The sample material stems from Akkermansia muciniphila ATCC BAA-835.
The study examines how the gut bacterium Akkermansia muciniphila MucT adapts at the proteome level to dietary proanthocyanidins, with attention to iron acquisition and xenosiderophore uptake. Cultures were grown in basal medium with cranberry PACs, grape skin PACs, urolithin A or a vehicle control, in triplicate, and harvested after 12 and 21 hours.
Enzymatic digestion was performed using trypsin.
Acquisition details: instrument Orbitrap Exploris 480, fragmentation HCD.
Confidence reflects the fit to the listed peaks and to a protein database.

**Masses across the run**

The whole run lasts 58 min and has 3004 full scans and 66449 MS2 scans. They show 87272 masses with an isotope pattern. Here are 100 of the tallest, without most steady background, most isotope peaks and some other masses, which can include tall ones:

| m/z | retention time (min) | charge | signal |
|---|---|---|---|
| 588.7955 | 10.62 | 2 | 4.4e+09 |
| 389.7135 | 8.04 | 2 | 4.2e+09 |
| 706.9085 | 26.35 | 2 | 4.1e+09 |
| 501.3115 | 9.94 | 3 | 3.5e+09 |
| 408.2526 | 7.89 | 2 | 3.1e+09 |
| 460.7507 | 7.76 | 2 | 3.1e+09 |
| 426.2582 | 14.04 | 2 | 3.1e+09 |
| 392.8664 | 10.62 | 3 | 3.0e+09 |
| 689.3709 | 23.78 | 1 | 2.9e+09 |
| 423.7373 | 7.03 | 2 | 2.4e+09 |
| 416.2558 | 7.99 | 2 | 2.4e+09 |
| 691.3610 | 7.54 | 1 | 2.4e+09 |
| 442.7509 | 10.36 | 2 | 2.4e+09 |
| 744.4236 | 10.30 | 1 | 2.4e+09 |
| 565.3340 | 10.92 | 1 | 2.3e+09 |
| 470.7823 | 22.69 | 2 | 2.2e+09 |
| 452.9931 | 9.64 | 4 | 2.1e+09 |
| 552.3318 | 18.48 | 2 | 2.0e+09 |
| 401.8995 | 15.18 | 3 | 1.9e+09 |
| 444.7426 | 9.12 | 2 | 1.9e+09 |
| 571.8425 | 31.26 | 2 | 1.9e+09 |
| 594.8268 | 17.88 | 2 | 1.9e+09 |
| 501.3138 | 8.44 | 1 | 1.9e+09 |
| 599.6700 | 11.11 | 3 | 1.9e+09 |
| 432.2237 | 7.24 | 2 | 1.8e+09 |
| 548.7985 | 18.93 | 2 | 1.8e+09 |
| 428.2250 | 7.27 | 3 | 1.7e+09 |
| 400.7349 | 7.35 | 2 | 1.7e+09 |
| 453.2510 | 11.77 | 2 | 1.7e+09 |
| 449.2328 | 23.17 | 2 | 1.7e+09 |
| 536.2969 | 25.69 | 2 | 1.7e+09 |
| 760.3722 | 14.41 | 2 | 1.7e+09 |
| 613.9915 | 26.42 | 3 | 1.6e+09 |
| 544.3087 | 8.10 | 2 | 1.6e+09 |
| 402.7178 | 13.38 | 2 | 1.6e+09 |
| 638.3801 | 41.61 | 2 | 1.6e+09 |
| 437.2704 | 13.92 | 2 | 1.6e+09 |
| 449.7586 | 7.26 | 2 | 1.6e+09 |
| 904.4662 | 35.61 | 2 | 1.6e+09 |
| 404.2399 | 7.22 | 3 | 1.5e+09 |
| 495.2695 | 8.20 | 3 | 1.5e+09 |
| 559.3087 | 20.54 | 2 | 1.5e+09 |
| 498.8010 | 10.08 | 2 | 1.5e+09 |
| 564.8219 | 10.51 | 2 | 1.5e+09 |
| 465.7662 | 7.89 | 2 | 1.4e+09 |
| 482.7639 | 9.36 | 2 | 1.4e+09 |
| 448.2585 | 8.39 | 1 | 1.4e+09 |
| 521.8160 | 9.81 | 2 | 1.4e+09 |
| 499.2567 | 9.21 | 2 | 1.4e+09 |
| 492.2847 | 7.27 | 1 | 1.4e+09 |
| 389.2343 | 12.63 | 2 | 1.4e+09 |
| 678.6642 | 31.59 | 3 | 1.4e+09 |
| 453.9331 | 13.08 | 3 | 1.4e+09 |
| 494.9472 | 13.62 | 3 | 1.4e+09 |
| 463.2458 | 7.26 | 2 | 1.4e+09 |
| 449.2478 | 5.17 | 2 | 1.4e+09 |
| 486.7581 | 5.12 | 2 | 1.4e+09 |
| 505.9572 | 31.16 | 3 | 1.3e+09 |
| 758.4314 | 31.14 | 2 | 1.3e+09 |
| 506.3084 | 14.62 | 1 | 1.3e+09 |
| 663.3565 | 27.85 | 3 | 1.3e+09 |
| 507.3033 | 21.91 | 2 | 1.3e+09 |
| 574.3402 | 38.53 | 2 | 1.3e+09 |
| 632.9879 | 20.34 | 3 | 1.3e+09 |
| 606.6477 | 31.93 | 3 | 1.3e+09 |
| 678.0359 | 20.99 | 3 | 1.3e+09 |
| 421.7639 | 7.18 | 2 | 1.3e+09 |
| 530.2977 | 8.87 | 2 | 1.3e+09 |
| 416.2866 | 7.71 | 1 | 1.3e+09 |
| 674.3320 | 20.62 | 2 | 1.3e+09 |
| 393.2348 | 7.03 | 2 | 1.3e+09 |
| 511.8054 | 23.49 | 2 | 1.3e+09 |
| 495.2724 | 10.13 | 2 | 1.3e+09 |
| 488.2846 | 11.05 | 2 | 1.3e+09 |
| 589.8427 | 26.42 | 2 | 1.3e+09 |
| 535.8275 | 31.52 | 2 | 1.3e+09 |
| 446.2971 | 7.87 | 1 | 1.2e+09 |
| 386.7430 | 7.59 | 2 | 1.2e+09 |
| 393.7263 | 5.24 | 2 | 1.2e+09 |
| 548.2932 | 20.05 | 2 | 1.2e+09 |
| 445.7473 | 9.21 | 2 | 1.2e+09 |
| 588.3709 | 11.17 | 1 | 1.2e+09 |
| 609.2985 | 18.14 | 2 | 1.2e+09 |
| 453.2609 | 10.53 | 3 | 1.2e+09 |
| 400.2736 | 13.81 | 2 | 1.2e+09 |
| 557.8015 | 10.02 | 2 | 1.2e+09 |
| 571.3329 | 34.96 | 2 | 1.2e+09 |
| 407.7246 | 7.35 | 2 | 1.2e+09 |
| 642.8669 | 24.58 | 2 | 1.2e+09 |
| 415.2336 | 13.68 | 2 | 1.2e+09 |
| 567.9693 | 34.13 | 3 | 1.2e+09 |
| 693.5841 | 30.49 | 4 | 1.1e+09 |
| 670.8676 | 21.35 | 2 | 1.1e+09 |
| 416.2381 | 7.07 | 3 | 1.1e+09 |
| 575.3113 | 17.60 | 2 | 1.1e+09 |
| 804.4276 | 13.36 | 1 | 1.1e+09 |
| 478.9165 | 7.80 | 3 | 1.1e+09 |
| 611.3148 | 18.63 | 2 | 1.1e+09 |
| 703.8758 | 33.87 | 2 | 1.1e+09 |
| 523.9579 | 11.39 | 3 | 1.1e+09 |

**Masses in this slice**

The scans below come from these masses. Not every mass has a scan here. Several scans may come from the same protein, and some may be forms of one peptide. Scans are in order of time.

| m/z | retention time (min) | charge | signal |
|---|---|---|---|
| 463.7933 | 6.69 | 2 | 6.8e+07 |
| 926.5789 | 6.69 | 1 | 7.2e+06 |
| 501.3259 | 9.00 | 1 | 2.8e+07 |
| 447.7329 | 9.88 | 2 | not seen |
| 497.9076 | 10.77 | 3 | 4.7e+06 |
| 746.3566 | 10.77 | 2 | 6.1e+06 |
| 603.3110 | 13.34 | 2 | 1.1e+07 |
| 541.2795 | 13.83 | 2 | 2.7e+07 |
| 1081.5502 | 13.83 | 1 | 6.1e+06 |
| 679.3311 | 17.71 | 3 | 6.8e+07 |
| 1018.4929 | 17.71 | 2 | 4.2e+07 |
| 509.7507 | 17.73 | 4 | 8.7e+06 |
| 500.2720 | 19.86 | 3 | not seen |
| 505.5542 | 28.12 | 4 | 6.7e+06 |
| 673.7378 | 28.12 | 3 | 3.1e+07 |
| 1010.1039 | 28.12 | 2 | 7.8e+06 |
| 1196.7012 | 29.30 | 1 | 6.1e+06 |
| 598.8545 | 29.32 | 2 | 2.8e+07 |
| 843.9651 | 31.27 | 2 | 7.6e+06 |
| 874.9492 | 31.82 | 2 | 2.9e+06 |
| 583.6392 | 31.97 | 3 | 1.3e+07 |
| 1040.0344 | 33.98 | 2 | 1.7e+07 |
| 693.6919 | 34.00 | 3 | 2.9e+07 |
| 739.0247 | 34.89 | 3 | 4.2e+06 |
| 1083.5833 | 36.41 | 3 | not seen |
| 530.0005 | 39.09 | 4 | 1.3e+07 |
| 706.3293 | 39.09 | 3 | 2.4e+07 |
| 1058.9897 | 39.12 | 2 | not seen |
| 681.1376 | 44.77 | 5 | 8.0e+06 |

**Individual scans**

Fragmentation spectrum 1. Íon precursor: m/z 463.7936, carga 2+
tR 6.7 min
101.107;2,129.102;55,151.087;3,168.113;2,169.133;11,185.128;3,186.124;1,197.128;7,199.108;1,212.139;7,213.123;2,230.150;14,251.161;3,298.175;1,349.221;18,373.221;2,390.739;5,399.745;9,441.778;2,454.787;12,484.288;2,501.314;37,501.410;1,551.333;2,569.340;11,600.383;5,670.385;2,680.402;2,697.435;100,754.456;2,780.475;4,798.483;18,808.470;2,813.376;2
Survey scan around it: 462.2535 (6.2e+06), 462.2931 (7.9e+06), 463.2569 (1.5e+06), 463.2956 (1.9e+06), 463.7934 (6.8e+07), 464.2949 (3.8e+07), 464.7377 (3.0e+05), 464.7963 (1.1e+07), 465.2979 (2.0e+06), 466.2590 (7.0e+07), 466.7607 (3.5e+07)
First choice: KTPVPTRK (99%)
Source protein: Uncharacterized protein (Amuc_0126, B2ULS6)
Ions assigned: 101.107 a1, 129.102 y1-H2O, 169.133 internal PV-CO, 197.128 internal PV, 199.108 internal TP, 212.139 b2-H2O, 213.123 b2-NH3, 230.150 b2, 251.161 y4(2+), 298.175 internal TPV, 349.221 y6(2+), 390.739 b7(2+), 399.745 y7(2+), 454.787 precursor-H2O(2+), 484.288 y4-NH3, 501.314 y4, 551.333 internal PVPTR, 600.383 y5, 680.402 y6-NH3, 697.435 y6, 780.475 b7, 798.483 y7

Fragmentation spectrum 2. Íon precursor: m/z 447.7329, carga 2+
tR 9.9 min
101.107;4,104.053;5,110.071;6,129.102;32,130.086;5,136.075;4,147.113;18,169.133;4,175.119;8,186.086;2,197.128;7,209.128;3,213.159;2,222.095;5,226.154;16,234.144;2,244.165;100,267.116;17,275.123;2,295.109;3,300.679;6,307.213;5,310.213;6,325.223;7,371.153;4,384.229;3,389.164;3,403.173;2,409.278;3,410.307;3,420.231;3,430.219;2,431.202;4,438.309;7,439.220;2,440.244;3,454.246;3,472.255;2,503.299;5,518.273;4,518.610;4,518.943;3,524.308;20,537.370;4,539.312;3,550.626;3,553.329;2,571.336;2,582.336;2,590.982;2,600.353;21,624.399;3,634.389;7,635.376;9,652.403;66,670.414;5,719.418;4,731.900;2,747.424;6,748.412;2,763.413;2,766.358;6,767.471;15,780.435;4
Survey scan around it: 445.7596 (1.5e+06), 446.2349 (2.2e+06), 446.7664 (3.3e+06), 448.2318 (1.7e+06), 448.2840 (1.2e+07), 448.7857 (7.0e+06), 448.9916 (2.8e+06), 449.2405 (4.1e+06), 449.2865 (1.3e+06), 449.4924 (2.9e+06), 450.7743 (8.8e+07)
First choice: MYPPMKK (60%)
Source protein: DUF302 domain-containing protein (Amuc_1196, B2URD6), if the peptide is right
Ions assigned: 101.107 imm. K, 104.053 imm. M, 129.102 y1-H2O, 130.086 y1-NH3, 136.075 imm. Y, 147.113 y1, 267.116 a2, 295.109 b2, 300.679 y5(2+), 439.220 precursor-NH3(2+), 503.299 y4, 600.353 y5, 763.413 y6
Looks chimeric with: KPVIVDPK (2+, m/z 448.28): 226.154 b2, 244.165 y2, 325.223 b3, 438.309 b4, 537.370 b5, 652.403 b6, 670.414 y6

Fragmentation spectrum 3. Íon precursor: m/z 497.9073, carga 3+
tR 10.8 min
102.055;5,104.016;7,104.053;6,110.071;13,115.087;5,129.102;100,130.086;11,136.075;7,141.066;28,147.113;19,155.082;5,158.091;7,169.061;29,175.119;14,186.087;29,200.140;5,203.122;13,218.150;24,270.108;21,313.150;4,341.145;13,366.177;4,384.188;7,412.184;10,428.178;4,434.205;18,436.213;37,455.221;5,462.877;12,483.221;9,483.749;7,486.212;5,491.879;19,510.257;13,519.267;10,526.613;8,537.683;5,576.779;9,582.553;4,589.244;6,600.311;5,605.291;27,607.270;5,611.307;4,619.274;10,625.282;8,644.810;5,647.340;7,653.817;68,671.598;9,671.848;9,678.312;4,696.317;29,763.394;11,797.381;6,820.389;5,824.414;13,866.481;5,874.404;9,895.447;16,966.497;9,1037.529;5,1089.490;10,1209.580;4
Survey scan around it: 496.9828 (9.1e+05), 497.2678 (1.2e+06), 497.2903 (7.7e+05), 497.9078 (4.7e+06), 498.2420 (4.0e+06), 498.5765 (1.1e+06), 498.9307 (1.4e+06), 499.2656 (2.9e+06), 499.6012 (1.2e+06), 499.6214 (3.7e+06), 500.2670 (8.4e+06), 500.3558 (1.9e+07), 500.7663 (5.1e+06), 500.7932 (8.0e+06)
First choice: ANPGDAAAKADYEAK (99%)
Source protein: Uncharacterized protein (Amuc_0126, B2ULS6)
Ions assigned: 102.055 imm. E, 129.102 y1-H2O, 130.086 y1-NH3, 136.075 imm. Y, 147.113 y1, 155.082 internal PG, 158.091 a2, 169.061 b2-NH3, 186.087 b2, 200.140 y2-H2O, 218.150 y2, 270.108 internal PGD, 341.145 internal PGDA, 412.184 internal PGDAA, 436.213 y13(3+), 483.221 b11-NH3(2+), 483.749 y9(2+), 510.257 y4, 519.267 y10(2+), 576.779 y11(2+), 605.291 y12(2+), 607.270 y5-H2O, 625.282 y5, 644.810 y13-H2O(2+), 653.817 y13(2+), 678.312 y6-H2O, 696.317 y6, 824.414 y7, 895.447 y8, 966.497 y9, 1037.529 y10, 1209.580 y12

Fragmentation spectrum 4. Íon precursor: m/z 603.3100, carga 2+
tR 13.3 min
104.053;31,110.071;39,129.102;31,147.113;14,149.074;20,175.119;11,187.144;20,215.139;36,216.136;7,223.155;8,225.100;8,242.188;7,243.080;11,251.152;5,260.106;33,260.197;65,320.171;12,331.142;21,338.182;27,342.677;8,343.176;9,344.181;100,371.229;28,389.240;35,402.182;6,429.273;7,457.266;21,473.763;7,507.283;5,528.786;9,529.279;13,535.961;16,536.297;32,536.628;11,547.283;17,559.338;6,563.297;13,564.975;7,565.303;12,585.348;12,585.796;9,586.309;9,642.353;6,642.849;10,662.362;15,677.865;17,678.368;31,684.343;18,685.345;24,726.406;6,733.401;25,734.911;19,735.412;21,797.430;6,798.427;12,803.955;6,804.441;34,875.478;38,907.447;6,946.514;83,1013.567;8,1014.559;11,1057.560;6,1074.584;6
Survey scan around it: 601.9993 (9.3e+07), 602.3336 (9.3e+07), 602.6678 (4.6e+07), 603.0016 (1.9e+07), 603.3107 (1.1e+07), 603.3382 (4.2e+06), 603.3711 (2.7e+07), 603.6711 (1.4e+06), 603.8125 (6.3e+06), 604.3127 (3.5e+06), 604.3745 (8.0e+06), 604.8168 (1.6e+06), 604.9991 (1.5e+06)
First choice: MQAAAAVMKER (99%)
Source protein: DUF302 domain-containing protein (Amuc_1196, B2URD6)
Ions assigned: 104.053 imm. M, 175.119 y1, 243.080 b2-NH3, 260.106 b2, 331.142 b3, 402.182 b4, 473.763 y9(2+), 528.786 y10-H2O(2+), 529.279 y10-NH3(2+), 563.297 y4, 662.362 y5, 733.401 y6, 804.441 y7, 875.478 y8, 946.514 y9, 1057.560 y10-NH3, 1074.584 y10
Looks chimeric with: LSHIANGVSKLHGEVSR (3+, m/z 602.00): 338.182 b3, 547.283 y5, 684.343 y6, 797.430 y7

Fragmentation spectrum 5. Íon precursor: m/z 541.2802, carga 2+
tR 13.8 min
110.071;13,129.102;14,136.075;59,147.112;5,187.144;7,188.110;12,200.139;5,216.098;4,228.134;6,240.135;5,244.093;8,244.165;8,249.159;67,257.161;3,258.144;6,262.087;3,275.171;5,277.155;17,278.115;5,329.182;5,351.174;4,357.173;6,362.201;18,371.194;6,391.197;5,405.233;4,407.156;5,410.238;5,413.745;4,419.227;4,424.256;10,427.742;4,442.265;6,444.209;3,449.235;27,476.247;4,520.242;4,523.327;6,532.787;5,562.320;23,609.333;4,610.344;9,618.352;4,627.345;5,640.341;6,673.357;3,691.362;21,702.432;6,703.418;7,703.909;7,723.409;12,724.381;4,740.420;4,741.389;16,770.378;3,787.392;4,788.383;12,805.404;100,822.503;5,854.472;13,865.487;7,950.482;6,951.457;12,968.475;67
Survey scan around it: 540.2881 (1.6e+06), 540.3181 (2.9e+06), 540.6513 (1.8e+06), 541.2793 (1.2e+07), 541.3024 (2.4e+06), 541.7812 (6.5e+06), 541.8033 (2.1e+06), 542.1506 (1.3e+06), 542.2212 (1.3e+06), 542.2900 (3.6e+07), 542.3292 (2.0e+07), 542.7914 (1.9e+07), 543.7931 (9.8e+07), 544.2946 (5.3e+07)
First choice: IYNELSSQK (99%)
Source protein: Uncharacterized protein (Amuc_0126, B2ULS6)
Ions assigned: 129.102 y1-H2O, 136.075 imm. Y, 147.112 y1, 216.098 internal SQ, 244.093 internal NE, 249.159 a2, 257.161 y2-H2O, 258.144 y2-NH3, 275.171 y2, 277.155 b2, 278.115 internal YN, 362.201 y3, 391.197 b3, 407.156 internal YNE, 444.209 internal NELS, 449.235 y4, 520.242 b4, 562.320 y5, 673.357 y6-H2O, 691.362 y6, 787.392 y7-H2O, 788.383 y7-NH3, 805.404 y7, 968.475 y8

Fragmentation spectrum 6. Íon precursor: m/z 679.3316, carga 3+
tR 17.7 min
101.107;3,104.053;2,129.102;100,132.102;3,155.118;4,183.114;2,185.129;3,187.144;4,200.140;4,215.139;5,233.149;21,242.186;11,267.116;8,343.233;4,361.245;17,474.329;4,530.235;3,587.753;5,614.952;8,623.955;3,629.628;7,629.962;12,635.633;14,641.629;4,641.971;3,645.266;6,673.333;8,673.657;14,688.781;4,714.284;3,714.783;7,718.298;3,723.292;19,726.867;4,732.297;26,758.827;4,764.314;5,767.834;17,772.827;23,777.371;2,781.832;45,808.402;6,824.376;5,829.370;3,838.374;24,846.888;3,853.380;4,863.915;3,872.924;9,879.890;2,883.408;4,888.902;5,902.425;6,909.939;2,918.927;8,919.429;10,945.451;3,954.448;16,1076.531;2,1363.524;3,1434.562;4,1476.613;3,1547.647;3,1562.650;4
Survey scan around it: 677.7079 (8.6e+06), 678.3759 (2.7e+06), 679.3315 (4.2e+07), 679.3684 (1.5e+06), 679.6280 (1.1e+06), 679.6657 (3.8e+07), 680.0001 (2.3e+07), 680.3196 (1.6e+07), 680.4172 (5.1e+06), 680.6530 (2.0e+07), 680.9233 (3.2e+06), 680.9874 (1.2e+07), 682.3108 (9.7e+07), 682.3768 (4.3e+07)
First choice: KAASAEDRDDDDSSVIKTI (99%)
Source protein: Uncharacterized protein (Amuc_0126, B2ULS6)
Ions assigned: 101.107 a1, 132.102 y1, 183.114 b2-NH3, 200.140 b2, 215.139 y2-H2O, 233.149 y2, 242.186 internal IK, 343.233 y3-H2O, 361.245 y3, 474.329 y4, 530.235 b10(2+), 587.753 b11(2+), 645.266 b12(2+), 673.333 precursor-H2O(3+), 673.657 precursor-NH3(3+), 688.781 b13(2+), 723.292 b14-H2O(2+), 732.297 b14(2+), 772.827 b15-H2O(2+), 781.832 b15(2+), 829.370 b16-H2O(2+), 838.374 b16(2+), 883.408 y16(2+), 902.425 b17(2+), 918.927 y17(2+), 919.429 y17(2+)+i, 954.448 y18(2+), 1562.650 b15

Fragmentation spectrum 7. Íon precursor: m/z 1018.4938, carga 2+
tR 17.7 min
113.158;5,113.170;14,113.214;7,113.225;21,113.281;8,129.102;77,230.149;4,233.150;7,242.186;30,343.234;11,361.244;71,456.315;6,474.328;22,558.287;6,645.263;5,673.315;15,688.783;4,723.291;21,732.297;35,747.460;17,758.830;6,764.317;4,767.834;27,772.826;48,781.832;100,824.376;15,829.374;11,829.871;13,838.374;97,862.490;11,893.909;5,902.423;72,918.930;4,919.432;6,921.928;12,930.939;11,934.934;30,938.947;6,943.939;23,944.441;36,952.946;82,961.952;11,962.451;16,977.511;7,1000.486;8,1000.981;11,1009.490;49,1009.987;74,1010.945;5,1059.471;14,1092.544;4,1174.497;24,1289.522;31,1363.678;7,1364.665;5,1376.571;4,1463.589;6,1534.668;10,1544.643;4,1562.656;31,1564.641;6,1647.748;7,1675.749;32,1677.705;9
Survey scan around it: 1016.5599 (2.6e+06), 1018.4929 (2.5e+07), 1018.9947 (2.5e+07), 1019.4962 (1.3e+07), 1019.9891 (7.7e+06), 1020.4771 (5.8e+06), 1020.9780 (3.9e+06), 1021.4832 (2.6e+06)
The same neutral mass as scan 6, in a different charge state and at about the same time. The peaks in common include that scan's b15, b15(2+), b16(2+), b17(2+), y2, y3, y4 and y17(2+).
First choice: KAASAEDRDDDDSSVIKTI (99%)
Source protein: Uncharacterized protein (Amuc_0126, B2ULS6)
Ions assigned: 230.149 internal KT, 233.150 y2, 242.186 internal IK, 343.234 y3-H2O, 361.244 y3, 456.315 y4-H2O, 474.328 y4, 558.287 b6, 645.263 b12(2+), 673.315 b7, 688.783 b13(2+), 723.291 b14-H2O(2+), 732.297 b14(2+), 747.460 y7, 772.826 b15-H2O(2+), 781.832 b15(2+), 829.374 b16-H2O(2+), 829.871 b16-H2O(2+)+i, 838.374 b16(2+), 862.490 y8, 893.909 b17-NH3(2+), 902.423 b17(2+), 918.930 y17(2+), 919.432 y17(2+)+i, 943.939 b18-H2O(2+), 944.441 b9, 952.946 b18(2+), 977.511 y9, 1009.490 precursor-H2O(2+), 1009.987 precursor-NH3(2+), 1059.471 b10, 1092.544 y10, 1174.497 b11, 1289.522 b12, 1363.678 y12, 1463.589 b14, 1534.668 a15, 1544.643 b15-H2O, 1562.656 b15, 1647.748 a16, 1675.749 b16

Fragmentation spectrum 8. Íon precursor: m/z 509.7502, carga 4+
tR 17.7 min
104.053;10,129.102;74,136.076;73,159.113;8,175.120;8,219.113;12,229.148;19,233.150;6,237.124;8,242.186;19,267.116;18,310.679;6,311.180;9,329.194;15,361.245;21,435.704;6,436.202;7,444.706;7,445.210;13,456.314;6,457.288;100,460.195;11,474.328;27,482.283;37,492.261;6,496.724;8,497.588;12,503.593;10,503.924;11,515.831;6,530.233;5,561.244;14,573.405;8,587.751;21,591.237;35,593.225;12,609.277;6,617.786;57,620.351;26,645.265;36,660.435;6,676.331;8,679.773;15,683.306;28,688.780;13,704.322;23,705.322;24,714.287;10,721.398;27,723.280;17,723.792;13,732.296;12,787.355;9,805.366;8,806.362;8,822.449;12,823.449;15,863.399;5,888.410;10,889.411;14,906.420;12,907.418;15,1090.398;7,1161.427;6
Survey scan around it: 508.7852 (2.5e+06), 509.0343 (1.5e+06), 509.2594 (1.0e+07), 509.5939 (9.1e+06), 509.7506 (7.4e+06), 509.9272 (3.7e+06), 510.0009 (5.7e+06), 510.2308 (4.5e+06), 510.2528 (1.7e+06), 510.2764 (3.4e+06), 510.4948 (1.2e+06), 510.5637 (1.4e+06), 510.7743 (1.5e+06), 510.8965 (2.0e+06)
Same neutral mass as scan 6, in a different charge state and at about the same time. Recurring here: scan 6's b10(2+), b11(2+), b12(2+), b13(2+), b14(2+), y2, y3 and y4.
First choice: KAASAEDRDDDDSSVIKTI (90%)
Source protein: Uncharacterized protein (Amuc_0126, B2ULS6)
Ions assigned: 233.150 y2, 361.245 y3, 456.314 y4-H2O, 474.328 y4, 530.233 b10(2+), 573.405 y5, 587.751 b11(2+), 645.265 b12(2+), 660.435 y6, 679.773 b13-H2O(2+), 688.780 b13(2+), 723.792 b14-NH3(2+), 732.296 b14(2+)
Looks chimeric with: DRGMMLTTYPGRK (3+, m/z 509.26): 457.288 y4, 460.195 b4, 591.237 b5, 620.351 y5, 704.322 b6, 721.398 y6, 805.366 b7, 822.449 y7, 906.420 b8

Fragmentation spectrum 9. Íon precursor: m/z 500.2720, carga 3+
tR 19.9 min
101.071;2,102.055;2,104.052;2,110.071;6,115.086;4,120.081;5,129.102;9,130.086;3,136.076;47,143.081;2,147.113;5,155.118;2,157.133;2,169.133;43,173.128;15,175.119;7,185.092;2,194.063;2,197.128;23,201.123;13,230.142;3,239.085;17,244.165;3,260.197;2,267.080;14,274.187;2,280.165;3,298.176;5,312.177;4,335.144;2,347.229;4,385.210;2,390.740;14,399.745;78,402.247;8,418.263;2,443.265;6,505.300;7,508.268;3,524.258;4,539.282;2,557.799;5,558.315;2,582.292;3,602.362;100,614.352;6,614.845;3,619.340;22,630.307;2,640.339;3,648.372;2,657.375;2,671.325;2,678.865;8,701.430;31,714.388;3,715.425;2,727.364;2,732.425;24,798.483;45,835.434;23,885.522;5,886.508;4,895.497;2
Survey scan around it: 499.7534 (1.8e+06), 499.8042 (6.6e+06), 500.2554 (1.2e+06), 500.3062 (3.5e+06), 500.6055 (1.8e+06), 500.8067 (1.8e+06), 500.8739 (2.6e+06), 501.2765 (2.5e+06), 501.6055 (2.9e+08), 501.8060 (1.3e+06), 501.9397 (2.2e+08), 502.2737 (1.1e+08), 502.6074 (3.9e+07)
First choice: no confident match
Several fragments fit a peptide of similar m/z: YCINSASLK (2+, m/z 499.75): 147.113 y1, 260.197 y2, 267.080 b2, 347.229 y3, 418.263 y4, 505.300 y5, 619.340 y6, 732.425 y7, 835.434 y8

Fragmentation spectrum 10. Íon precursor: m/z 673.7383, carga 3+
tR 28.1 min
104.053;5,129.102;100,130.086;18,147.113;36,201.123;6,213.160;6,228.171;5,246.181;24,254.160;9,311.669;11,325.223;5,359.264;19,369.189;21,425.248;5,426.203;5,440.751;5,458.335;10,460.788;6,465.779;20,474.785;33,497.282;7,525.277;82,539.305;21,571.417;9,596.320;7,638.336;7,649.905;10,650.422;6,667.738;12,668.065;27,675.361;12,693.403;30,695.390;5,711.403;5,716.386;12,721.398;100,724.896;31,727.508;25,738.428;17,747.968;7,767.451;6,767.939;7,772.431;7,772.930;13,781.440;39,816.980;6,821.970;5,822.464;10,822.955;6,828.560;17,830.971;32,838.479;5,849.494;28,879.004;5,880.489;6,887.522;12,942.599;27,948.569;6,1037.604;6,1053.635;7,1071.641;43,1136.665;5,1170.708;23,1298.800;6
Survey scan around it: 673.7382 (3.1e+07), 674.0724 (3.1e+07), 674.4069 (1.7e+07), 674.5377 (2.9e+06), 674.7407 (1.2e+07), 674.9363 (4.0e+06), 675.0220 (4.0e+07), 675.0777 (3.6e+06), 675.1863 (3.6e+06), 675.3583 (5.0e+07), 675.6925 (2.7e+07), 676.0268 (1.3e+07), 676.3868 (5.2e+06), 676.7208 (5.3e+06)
First choice: RPDGVPVKVENTGVLVLVK (99%)
Source protein: DUF302 domain-containing protein (Amuc_1196, B2URD6)
Ions assigned: 129.102 y1-H2O, 130.086 y1-NH3, 147.113 y1, 213.160 internal VL, 228.171 y2-H2O, 246.181 y2, 254.160 b2, 311.669 b6(2+), 325.223 internal PVK, 359.264 y3, 369.189 b3, 425.248 b8(2+), 458.335 y4, 465.779 b9-H2O(2+), 474.785 b9(2+), 497.282 a5, 525.277 b5, 539.305 b10(2+), 571.417 y5, 596.320 b11(2+), 638.336 b12-NH3(2+), 649.905 y12(2+), 667.738 precursor-H2O(3+), 668.065 precursor-NH3(3+), 675.361 b13(2+), 693.403 a7, 716.386 b14-NH3(2+), 721.398 b7, 724.896 b14(2+), 727.508 y7, 747.968 y14(2+), 772.431 b15-H2O(2+), 772.930 b15-NH3(2+), 781.440 b15(2+), 821.970 b16-H2O(2+), 822.464 b16-NH3(2+), 828.560 y8, 830.971 b16(2+), 849.494 b8, 879.004 b17-NH3(2+), 887.522 b17(2+), 942.599 y9, 948.569 b9, 1053.635 y10-H2O, 1071.641 y10, 1170.708 y11, 1298.800 y12

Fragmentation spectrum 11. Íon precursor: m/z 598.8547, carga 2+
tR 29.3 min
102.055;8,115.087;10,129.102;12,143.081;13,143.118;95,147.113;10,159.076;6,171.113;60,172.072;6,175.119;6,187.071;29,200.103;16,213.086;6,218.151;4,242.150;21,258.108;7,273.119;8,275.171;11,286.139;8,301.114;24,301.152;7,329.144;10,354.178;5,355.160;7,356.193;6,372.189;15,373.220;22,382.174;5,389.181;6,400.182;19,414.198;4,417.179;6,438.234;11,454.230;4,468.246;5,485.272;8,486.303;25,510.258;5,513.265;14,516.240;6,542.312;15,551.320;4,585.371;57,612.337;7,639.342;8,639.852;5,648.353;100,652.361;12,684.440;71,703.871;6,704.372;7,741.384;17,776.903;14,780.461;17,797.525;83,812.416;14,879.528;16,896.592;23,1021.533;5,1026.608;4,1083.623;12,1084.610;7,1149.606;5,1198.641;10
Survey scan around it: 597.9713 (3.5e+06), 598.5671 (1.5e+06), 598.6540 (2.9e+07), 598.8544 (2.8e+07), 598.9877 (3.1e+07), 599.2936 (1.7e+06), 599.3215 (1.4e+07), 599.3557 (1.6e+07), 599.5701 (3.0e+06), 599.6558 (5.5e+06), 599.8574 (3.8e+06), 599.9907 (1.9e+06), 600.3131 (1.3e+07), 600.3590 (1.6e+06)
First choice: GGGEVLVVLPTR (99%)
Source protein: DUF302 domain-containing protein (Amuc_1196, B2URD6)
Ions assigned: 102.055 imm. E, 172.072 b3, 175.119 y1, 273.119 a4, 286.139 internal GEV, 301.114 b4, 356.193 y3-NH3, 372.189 a5, 373.220 y3, 382.174 b5-H2O, 400.182 b5, 485.272 a6, 486.303 y4, 513.265 b6, 585.371 y5, 612.337 b7, 684.440 y6, 797.525 y7, 896.592 y8
Looks chimeric with: AVAAGEPDGFVKTLYGAK (3+, m/z 598.65): 147.113 y1, 171.113 b2, 218.151 y2, 242.150 b3, 275.171 y3, 438.234 y4, 551.320 y5, 780.461 y7, 879.528 y8, 1083.623 y10, 1198.641 y11

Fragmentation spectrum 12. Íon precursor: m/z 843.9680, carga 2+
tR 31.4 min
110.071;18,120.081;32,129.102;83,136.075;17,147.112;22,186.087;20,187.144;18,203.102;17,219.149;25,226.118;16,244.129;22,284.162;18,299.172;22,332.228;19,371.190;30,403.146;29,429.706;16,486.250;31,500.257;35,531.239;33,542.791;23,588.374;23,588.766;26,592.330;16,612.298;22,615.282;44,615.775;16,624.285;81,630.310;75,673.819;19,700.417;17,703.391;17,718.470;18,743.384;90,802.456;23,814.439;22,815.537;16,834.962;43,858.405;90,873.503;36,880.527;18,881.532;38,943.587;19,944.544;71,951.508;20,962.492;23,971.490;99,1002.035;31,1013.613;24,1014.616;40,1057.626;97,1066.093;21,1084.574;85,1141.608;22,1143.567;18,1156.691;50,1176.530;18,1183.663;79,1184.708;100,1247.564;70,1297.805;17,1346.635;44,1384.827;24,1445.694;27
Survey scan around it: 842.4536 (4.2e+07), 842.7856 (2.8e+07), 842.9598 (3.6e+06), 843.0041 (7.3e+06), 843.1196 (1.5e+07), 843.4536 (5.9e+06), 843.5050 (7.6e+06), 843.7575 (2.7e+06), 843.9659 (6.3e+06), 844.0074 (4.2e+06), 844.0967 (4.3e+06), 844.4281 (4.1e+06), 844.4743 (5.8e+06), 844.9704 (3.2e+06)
First choice: TGEDKVIAAVDKALEK (99%)
Source protein: Uncharacterized protein (Amuc_0126, B2ULS6)
Ions assigned: 129.102 y1-H2O, 147.112 y1, 403.146 b4, 531.239 b5, 588.374 y5, 612.298 b6-H2O, 630.310 b6, 700.417 y13(2+), 703.391 y6, 743.384 b7, 802.456 y7, 814.439 b8, 834.962 precursor-H2O(2+), 873.503 y8, 944.544 y9, 1057.626 y10, 1156.691 y11
Looks chimeric with: DDGSVLRFDGNAVVIIDKDNNPR (3+, m/z 843.76): 500.257 y4, 615.282 y5, 858.405 y7, 971.490 y8, 1084.574 y9, 1176.530 b11, 1247.564 b12, 1346.635 b13, 1445.694 b14

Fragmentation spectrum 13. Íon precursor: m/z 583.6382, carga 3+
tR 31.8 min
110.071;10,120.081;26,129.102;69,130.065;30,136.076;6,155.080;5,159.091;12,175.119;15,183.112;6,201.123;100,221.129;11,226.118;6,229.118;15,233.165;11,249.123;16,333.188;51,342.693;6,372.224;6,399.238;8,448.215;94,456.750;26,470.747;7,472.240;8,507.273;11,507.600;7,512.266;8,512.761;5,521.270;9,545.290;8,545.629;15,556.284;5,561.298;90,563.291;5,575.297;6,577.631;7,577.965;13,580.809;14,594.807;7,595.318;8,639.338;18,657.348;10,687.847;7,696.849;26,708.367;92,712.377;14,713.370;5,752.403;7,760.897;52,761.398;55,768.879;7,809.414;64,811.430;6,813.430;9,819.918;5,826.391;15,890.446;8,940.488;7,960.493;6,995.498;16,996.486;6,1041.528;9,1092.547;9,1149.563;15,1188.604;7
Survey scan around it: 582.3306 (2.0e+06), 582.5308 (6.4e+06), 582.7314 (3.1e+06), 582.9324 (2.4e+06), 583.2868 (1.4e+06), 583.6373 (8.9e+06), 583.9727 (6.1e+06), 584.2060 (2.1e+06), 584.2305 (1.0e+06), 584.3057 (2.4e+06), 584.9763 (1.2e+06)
First choice: DLKDKGPWTFIDASR (99%)
Source protein: DUF302 domain-containing protein (Amuc_1196, B2URD6)
Ions assigned: 120.081 imm. F, 155.080 internal GP, 159.091 imm. W, 175.119 y1, 201.123 a2, 221.129 internal TF-CO, 229.118 b2, 249.123 internal TF, 333.188 y3, 372.224 internal KDK, 448.215 y4, 470.747 b8(2+), 472.240 b4, 507.600 y13(3+), 512.266 b9-H2O(2+), 512.761 b9-NH3(2+), 521.270 b9(2+), 545.290 y14(3+), 545.629 y14(3+)+i, 561.298 y5, 577.631 precursor-H2O(3+), 577.965 precursor-NH3(3+), 594.807 b10(2+), 639.338 y11(2+), 687.847 y12-H2O(2+), 696.849 y12(2+), 708.367 y6, 760.897 y13(2+), 761.398 y13(2+)+i, 809.414 y7, 940.488 b8, 995.498 y8, 1041.528 b9, 1092.547 y9, 1149.563 y10, 1188.604 b10

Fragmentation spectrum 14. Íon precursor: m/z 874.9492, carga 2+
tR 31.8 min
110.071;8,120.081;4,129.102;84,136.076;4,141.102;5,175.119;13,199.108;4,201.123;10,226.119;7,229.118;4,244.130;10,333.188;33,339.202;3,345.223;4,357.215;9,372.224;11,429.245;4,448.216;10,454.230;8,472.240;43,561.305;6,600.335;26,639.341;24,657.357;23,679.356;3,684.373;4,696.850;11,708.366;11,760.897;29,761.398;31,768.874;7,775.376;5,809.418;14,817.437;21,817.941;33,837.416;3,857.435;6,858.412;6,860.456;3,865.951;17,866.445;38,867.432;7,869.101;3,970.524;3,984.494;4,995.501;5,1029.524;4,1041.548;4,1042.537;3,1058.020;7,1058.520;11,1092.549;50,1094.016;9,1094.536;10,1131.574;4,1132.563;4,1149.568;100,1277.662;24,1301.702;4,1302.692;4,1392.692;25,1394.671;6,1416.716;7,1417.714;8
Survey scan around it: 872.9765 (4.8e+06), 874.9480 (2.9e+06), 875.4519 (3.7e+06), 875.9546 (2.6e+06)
Same neutral mass as scan 13, in a different charge state and at about the same time. Recurring here: that scan's y6, y7, y8, y9, y10, y11(2+), y12(2+) and y13(2+).
First choice: DLKDKGPWTFIDASR (99%)
Source protein: DUF302 domain-containing protein (Amuc_1196, B2URD6)
Ions assigned: 120.081 imm. F, 175.119 y1, 201.123 a2, 229.118 b2, 244.130 internal KD, 333.188 y3, 339.202 b3-H2O, 357.215 b3, 372.224 internal KDK, 429.245 internal KDKG, 448.216 y4, 454.230 b4-H2O, 472.240 b4, 561.305 y5, 600.335 b5, 639.341 y11(2+), 657.357 b6, 696.850 y12(2+), 708.366 y6, 760.897 y13(2+), 761.398 y13(2+)+i, 809.418 y7, 817.437 y14(2+), 817.941 y14(2+)+i, 865.951 precursor-H2O(2+), 866.445 precursor-NH3(2+), 995.501 y8, 1041.548 b9, 1092.549 y9, 1149.568 y10, 1277.662 y11, 1301.702 b11, 1392.692 y12, 1416.716 b12, 1417.714 b12+i

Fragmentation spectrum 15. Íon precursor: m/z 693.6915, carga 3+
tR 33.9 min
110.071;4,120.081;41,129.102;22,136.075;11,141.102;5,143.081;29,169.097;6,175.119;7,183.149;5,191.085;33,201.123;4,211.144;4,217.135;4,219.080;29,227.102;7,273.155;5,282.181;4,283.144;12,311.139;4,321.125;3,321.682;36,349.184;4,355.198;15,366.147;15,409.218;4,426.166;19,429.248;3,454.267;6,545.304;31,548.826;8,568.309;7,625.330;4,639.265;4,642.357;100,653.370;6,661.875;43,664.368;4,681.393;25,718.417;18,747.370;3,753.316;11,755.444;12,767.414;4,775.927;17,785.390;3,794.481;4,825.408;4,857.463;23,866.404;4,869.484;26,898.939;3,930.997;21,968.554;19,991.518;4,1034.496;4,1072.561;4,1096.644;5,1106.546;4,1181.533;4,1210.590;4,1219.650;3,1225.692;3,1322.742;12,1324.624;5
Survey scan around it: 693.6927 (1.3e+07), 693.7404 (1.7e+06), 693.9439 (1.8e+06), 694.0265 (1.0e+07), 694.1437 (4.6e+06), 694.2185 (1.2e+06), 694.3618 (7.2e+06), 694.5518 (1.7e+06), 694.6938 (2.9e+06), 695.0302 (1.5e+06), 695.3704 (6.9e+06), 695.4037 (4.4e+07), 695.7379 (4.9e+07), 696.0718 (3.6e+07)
First choice: SMFYDLPEKVNLPPVSSR (99%)
Source protein: DUF302 domain-containing protein (Amuc_1196, B2URD6)
Ions assigned: 120.081 imm. F, 136.075 imm. Y, 175.119 y1, 183.149 internal LP-CO, 191.085 a2, 211.144 internal LP, 219.080 b2, 227.102 internal PE, 273.155 y5(2+), 283.144 internal FY-CO, 311.139 internal FY, 321.682 y6(2+), 349.184 y3, 355.198 internal PEK, 366.147 b3, 426.166 internal FYD, 454.267 internal PEKV, 545.304 y5, 548.826 y10(2+), 568.309 internal PEKVN, 625.330 y6-NH3, 642.357 y6, 661.875 y12(2+), 681.393 internal PEKVNL, 718.417 y13(2+), 755.444 y7, 767.414 y14-NH3(2+), 775.927 y14(2+), 857.463 y15(2+), 869.484 y8, 930.997 y16(2+), 968.554 y9, 1096.644 y10, 1210.590 b10, 1225.692 y11, 1322.742 y12, 1324.624 b11

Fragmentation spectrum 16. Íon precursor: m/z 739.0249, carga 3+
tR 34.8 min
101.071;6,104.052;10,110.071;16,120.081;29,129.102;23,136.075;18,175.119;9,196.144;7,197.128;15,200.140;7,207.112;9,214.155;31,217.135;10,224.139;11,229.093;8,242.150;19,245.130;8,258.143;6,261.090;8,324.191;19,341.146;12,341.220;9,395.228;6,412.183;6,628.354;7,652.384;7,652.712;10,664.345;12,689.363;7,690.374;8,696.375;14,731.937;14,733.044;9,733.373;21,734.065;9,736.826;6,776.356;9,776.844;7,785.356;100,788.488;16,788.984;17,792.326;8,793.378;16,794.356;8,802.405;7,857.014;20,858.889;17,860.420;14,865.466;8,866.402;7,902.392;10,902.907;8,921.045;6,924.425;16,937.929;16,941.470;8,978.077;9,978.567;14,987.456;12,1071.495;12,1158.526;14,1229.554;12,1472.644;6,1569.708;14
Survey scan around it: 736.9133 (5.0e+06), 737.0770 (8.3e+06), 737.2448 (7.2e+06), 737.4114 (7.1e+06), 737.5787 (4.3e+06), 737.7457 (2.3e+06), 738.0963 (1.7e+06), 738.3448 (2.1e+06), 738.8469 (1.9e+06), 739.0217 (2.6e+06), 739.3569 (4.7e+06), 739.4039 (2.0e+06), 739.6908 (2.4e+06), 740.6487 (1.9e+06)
First choice: QLVASFPGGEASFMETMREK (99%)
Source protein: DUF302 domain-containing protein (Amuc_1196, B2URD6)
Ions assigned: 101.071 a1, 104.052 imm. M, 120.081 imm. F, 129.102 y1-H2O, 214.155 a2, 217.135 internal FP-CO, 224.139 b2-H2O, 242.150 b2, 245.130 internal FP, 258.143 y2-H2O, 261.090 internal ME, 324.191 b3-NH3, 341.146 internal PGGE, 341.220 b3, 395.228 b4-NH3, 412.183 internal PGGEA, 664.345 y5, 736.826 y13(2+), 776.356 y6-NH3, 776.844 y14-NH3(2+), 785.356 y14(2+), 793.378 y6, 858.889 y15(2+), 902.392 y16(2+), 924.425 y7, 937.929 y17(2+), 987.456 y18(2+), 1071.495 y8, 1158.526 y9, 1229.554 y10, 1472.644 y13, 1569.708 y14

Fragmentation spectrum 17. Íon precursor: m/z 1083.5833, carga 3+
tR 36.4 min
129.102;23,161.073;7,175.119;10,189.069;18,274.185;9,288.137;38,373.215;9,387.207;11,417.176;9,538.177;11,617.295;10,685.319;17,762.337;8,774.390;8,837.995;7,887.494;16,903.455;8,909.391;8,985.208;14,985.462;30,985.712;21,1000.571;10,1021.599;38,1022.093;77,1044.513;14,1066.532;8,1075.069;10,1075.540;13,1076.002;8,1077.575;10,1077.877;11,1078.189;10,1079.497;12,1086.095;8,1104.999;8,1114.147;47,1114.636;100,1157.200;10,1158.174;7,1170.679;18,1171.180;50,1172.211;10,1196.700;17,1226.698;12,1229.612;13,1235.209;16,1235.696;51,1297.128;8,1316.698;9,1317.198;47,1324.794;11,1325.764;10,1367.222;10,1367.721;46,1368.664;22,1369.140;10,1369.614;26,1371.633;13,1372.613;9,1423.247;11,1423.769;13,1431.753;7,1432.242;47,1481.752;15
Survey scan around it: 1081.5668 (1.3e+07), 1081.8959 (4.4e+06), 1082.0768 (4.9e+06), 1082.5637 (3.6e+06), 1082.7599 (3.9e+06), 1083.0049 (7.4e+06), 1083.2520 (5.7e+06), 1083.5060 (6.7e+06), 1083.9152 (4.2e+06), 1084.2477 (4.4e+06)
First choice: GMVVETYEIGQPAAEHLVKGGGEVLVVLPTR (90%)
Source protein: DUF302 domain-containing protein (Amuc_1196, B2URD6)
Ions assigned: 161.073 a2, 175.119 y1, 189.069 b2, 288.137 b3, 373.215 y3, 387.207 b4, 617.295 b6, 762.337 b7-H2O, 909.391 b8, 1021.599 y20(2+), 1022.093 y20(2+)+i, 1075.540 b21-NH3(2+), 1077.575 precursor-H2O(3+), 1079.497 b10, 1114.147 y22(2+), 1170.679 y23(2+), 1196.700 y12, 1226.698 y24-NH3(2+), 1235.209 y24(2+), 1324.794 y13, 1423.247 y27-NH3(2+), 1431.753 y27(2+)

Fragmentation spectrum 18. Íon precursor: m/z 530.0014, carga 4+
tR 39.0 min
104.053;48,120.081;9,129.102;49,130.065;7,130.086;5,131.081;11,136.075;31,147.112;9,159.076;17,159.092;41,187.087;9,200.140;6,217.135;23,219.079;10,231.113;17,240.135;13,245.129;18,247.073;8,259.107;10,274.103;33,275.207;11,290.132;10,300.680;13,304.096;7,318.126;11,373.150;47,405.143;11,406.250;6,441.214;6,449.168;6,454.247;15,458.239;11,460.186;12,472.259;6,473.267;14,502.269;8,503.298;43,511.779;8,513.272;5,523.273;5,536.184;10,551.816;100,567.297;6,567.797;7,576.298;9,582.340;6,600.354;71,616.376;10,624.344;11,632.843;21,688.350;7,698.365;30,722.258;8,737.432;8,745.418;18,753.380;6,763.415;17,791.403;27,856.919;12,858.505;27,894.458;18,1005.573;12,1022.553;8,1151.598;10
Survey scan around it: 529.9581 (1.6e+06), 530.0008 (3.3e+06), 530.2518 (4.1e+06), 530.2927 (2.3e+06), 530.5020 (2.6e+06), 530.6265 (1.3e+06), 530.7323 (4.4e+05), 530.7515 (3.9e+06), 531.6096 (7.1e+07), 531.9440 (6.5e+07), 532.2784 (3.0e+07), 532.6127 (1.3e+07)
First choice: TGDMMWMIEKMYPPMKK (99%)
Source protein: DUF302 domain-containing protein (Amuc_1196, B2URD6)
Ions assigned: 104.053 imm. M, 129.102 y1-H2O, 130.086 y1-NH3, 131.081 a2, 136.075 imm. Y, 147.112 y1, 159.076 b2, 159.092 imm. W, 217.135 internal MI-CO, 219.079 internal DM-CO, 245.129 internal MI, 247.073 internal DM, 274.103 b3, 275.207 y2, 290.132 internal MW-CO, 300.680 y5(2+), 304.096 internal GDM, 318.126 internal MW, 405.143 b4, 406.250 y3, 449.168 internal MMW, 454.247 internal PPMK, 502.269 internal MIEK, 503.298 y4, 511.779 y8(2+), 536.184 b5, 567.297 y9-H2O(2+), 567.797 y9-H2O(2+)+i, 576.298 y9(2+), 600.354 y5, 632.843 y10(2+), 698.365 y11(2+), 722.258 b6, 763.415 y6, 791.403 y12(2+), 856.919 y13(2+), 894.458 y7, 1022.553 y8, 1151.598 y9

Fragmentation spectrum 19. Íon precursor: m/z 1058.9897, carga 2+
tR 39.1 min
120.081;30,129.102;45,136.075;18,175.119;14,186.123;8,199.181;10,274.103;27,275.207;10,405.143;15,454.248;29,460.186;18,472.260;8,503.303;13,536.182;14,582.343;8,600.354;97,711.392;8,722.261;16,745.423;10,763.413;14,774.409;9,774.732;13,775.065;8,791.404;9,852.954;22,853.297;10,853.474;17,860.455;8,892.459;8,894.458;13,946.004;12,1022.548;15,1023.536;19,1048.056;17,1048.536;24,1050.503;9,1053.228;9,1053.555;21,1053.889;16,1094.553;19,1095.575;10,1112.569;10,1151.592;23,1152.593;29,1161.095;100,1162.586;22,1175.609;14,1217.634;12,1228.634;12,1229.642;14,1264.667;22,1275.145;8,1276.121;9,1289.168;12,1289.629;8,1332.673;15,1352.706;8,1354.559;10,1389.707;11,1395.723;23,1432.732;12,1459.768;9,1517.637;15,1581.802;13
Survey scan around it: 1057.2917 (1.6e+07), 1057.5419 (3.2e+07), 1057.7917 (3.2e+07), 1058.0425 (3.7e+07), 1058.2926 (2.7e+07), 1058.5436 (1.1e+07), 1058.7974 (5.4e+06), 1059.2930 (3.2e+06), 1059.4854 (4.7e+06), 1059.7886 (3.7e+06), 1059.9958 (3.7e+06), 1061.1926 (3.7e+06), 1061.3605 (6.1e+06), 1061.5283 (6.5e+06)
Same neutral mass as scan 18, at another charge and at about the same time. Shared peaks include scan 18's y2, y4, y5, y6, y7, y8, y9 and y12(2+).
First choice: TGDMMWMIEKMYPPMKK (99%)
Source protein: DUF302 domain-containing protein (Amuc_1196, B2URD6)
Ions assigned: 129.102 y1-H2O, 136.075 imm. Y, 274.103 b3, 275.207 y2, 405.143 b4, 454.248 internal PPMK, 503.303 y4, 536.182 b5, 600.354 y5, 722.261 b6, 763.413 y6, 791.404 y12(2+), 853.297 b7, 894.458 y7, 1022.548 y8, 1151.592 y9, 1152.593 y9+i, 1264.667 y10, 1354.559 b11, 1395.723 y11, 1517.637 b12, 1581.802 y12

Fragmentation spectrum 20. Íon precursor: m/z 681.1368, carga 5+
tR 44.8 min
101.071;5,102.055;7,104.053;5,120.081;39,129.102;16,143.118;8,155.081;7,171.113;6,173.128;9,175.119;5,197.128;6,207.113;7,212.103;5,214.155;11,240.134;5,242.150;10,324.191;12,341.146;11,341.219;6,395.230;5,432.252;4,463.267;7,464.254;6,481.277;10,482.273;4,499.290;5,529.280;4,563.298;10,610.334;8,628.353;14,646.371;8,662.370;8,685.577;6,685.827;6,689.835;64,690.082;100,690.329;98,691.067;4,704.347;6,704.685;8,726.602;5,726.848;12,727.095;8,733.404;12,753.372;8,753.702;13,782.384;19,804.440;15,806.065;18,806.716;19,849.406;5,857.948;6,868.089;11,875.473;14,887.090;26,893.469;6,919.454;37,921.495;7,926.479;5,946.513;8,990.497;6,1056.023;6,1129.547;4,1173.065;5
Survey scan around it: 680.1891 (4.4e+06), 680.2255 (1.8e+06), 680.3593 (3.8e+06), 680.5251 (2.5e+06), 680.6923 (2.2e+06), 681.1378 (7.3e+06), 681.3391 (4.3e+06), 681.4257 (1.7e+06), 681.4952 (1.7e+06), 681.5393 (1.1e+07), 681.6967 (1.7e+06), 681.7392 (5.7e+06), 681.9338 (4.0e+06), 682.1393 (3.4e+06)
Compared with scan 4, the neutral mass is about 2196.04 Da heavier. Recurring here: scan 4's y1, y4, y5, y6, y7, y8 and y9.
First choice: QLVASFPGGEASFMETMREKMQAAAAVMKER (99%)
Source protein: DUF302 domain-containing protein (Amuc_1196, B2URD6)
Ions assigned: 101.071 a1, 102.055 imm. E, 104.053 imm. M, 120.081 imm. F, 143.118 internal VA-CO, 155.081 internal PG, 171.113 internal VA, 175.119 y1, 212.103 internal PGG, 214.155 a2, 242.150 b2, 324.191 b3-NH3, 341.146 internal PGGE, 341.219 b3, 395.230 b4-NH3, 432.252 y3, 481.277 b5-H2O, 499.290 b5, 529.280 y10-NH3(2+), 563.298 y4, 628.353 b6-H2O, 662.370 y5, 704.347 y18(3+), 704.685 y18(3+)+i, 733.404 y6, 753.372 y19(3+), 753.702 y19(3+)+i, 782.384 y20(3+), 804.440 y7, 806.065 y21(3+), 868.089 y23(3+), 875.473 y8, 887.090 y24(3+), 919.454 y25(3+), 946.513 y9, 990.497 y17(2+), 1056.023 y18(2+), 1129.547 y19(2+), 1173.065 y20(2+)

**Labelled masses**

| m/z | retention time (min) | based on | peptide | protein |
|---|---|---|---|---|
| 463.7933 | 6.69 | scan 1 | KTPVPTRK | Uncharacterized protein (B2ULS6) |
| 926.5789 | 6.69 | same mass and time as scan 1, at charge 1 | KTPVPTRK | Uncharacterized protein (B2ULS6) |
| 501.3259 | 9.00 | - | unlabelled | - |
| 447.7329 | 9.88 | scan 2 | MYPPMKK (uncertain) | DUF302 domain-containing protein (B2URD6), if the peptide is right |
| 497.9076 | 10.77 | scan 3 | ANPGDAAAKADYEAK | Uncharacterized protein (B2ULS6) |
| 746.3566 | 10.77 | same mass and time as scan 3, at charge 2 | ANPGDAAAKADYEAK | Uncharacterized protein (B2ULS6) |
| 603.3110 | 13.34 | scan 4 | MQAAAAVMKER | DUF302 domain-containing protein (B2URD6) |
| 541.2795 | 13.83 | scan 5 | IYNELSSQK | Uncharacterized protein (B2ULS6) |
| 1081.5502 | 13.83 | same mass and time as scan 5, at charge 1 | IYNELSSQK | Uncharacterized protein (B2ULS6) |
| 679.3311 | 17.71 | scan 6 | KAASAEDRDDDDSSVIKTI | Uncharacterized protein (B2ULS6) |
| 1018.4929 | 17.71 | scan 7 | KAASAEDRDDDDSSVIKTI | Uncharacterized protein (B2ULS6) |
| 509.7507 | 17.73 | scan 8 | KAASAEDRDDDDSSVIKTI | Uncharacterized protein (B2ULS6) |
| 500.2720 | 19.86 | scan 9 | unlabelled | - |
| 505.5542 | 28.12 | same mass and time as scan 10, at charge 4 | RPDGVPVKVENTGVLVLVK | DUF302 domain-containing protein (B2URD6) |
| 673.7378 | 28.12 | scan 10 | RPDGVPVKVENTGVLVLVK | DUF302 domain-containing protein (B2URD6) |
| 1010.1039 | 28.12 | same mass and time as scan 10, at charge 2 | RPDGVPVKVENTGVLVLVK | DUF302 domain-containing protein (B2URD6) |
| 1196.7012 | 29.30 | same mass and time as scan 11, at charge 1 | GGGEVLVVLPTR | DUF302 domain-containing protein (B2URD6) |
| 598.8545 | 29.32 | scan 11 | GGGEVLVVLPTR | DUF302 domain-containing protein (B2URD6) |
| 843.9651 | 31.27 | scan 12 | TGEDKVIAAVDKALEK | Uncharacterized protein (B2ULS6) |
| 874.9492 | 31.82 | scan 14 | DLKDKGPWTFIDASR | DUF302 domain-containing protein (B2URD6) |
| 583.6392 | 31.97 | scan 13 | DLKDKGPWTFIDASR | DUF302 domain-containing protein (B2URD6) |
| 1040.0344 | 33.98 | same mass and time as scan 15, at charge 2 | SMFYDLPEKVNLPPVSSR | DUF302 domain-containing protein (B2URD6) |
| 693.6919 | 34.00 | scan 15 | SMFYDLPEKVNLPPVSSR | DUF302 domain-containing protein (B2URD6) |
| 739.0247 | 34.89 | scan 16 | QLVASFPGGEASFMETMREK | DUF302 domain-containing protein (B2URD6) |
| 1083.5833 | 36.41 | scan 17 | GMVVETYEIGQPAAEHLVKGGGEVLVVLPTR | DUF302 domain-containing protein (B2URD6) |
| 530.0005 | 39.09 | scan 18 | TGDMMWMIEKMYPPMKK | DUF302 domain-containing protein (B2URD6) |
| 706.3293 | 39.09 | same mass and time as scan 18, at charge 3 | TGDMMWMIEKMYPPMKK | DUF302 domain-containing protein (B2URD6) |
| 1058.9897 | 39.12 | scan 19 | TGDMMWMIEKMYPPMKK | DUF302 domain-containing protein (B2URD6) |
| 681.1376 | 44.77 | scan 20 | QLVASFPGGEASFMETMREKMQAAAAVMKER | DUF302 domain-containing protein (B2URD6) |

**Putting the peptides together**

- Scans 1, 3, 5, 6, 7, 8 and 12: 5 peptides of Uncharacterized protein (Amuc_0126, B2ULS6). These scans cover residues 700-714, 717-741 and 744-769 of its 769 residues.
- Scans 4, 10, 11, 13, 14, 15, 16, 17, 18, 19 and 20: 9 peptides of DUF302 domain-containing protein (Amuc_1196, B2URD6). These scans cover residues 39-117, 124-157 and 165-182 of its 188 residues. Scan 2 may belong here too.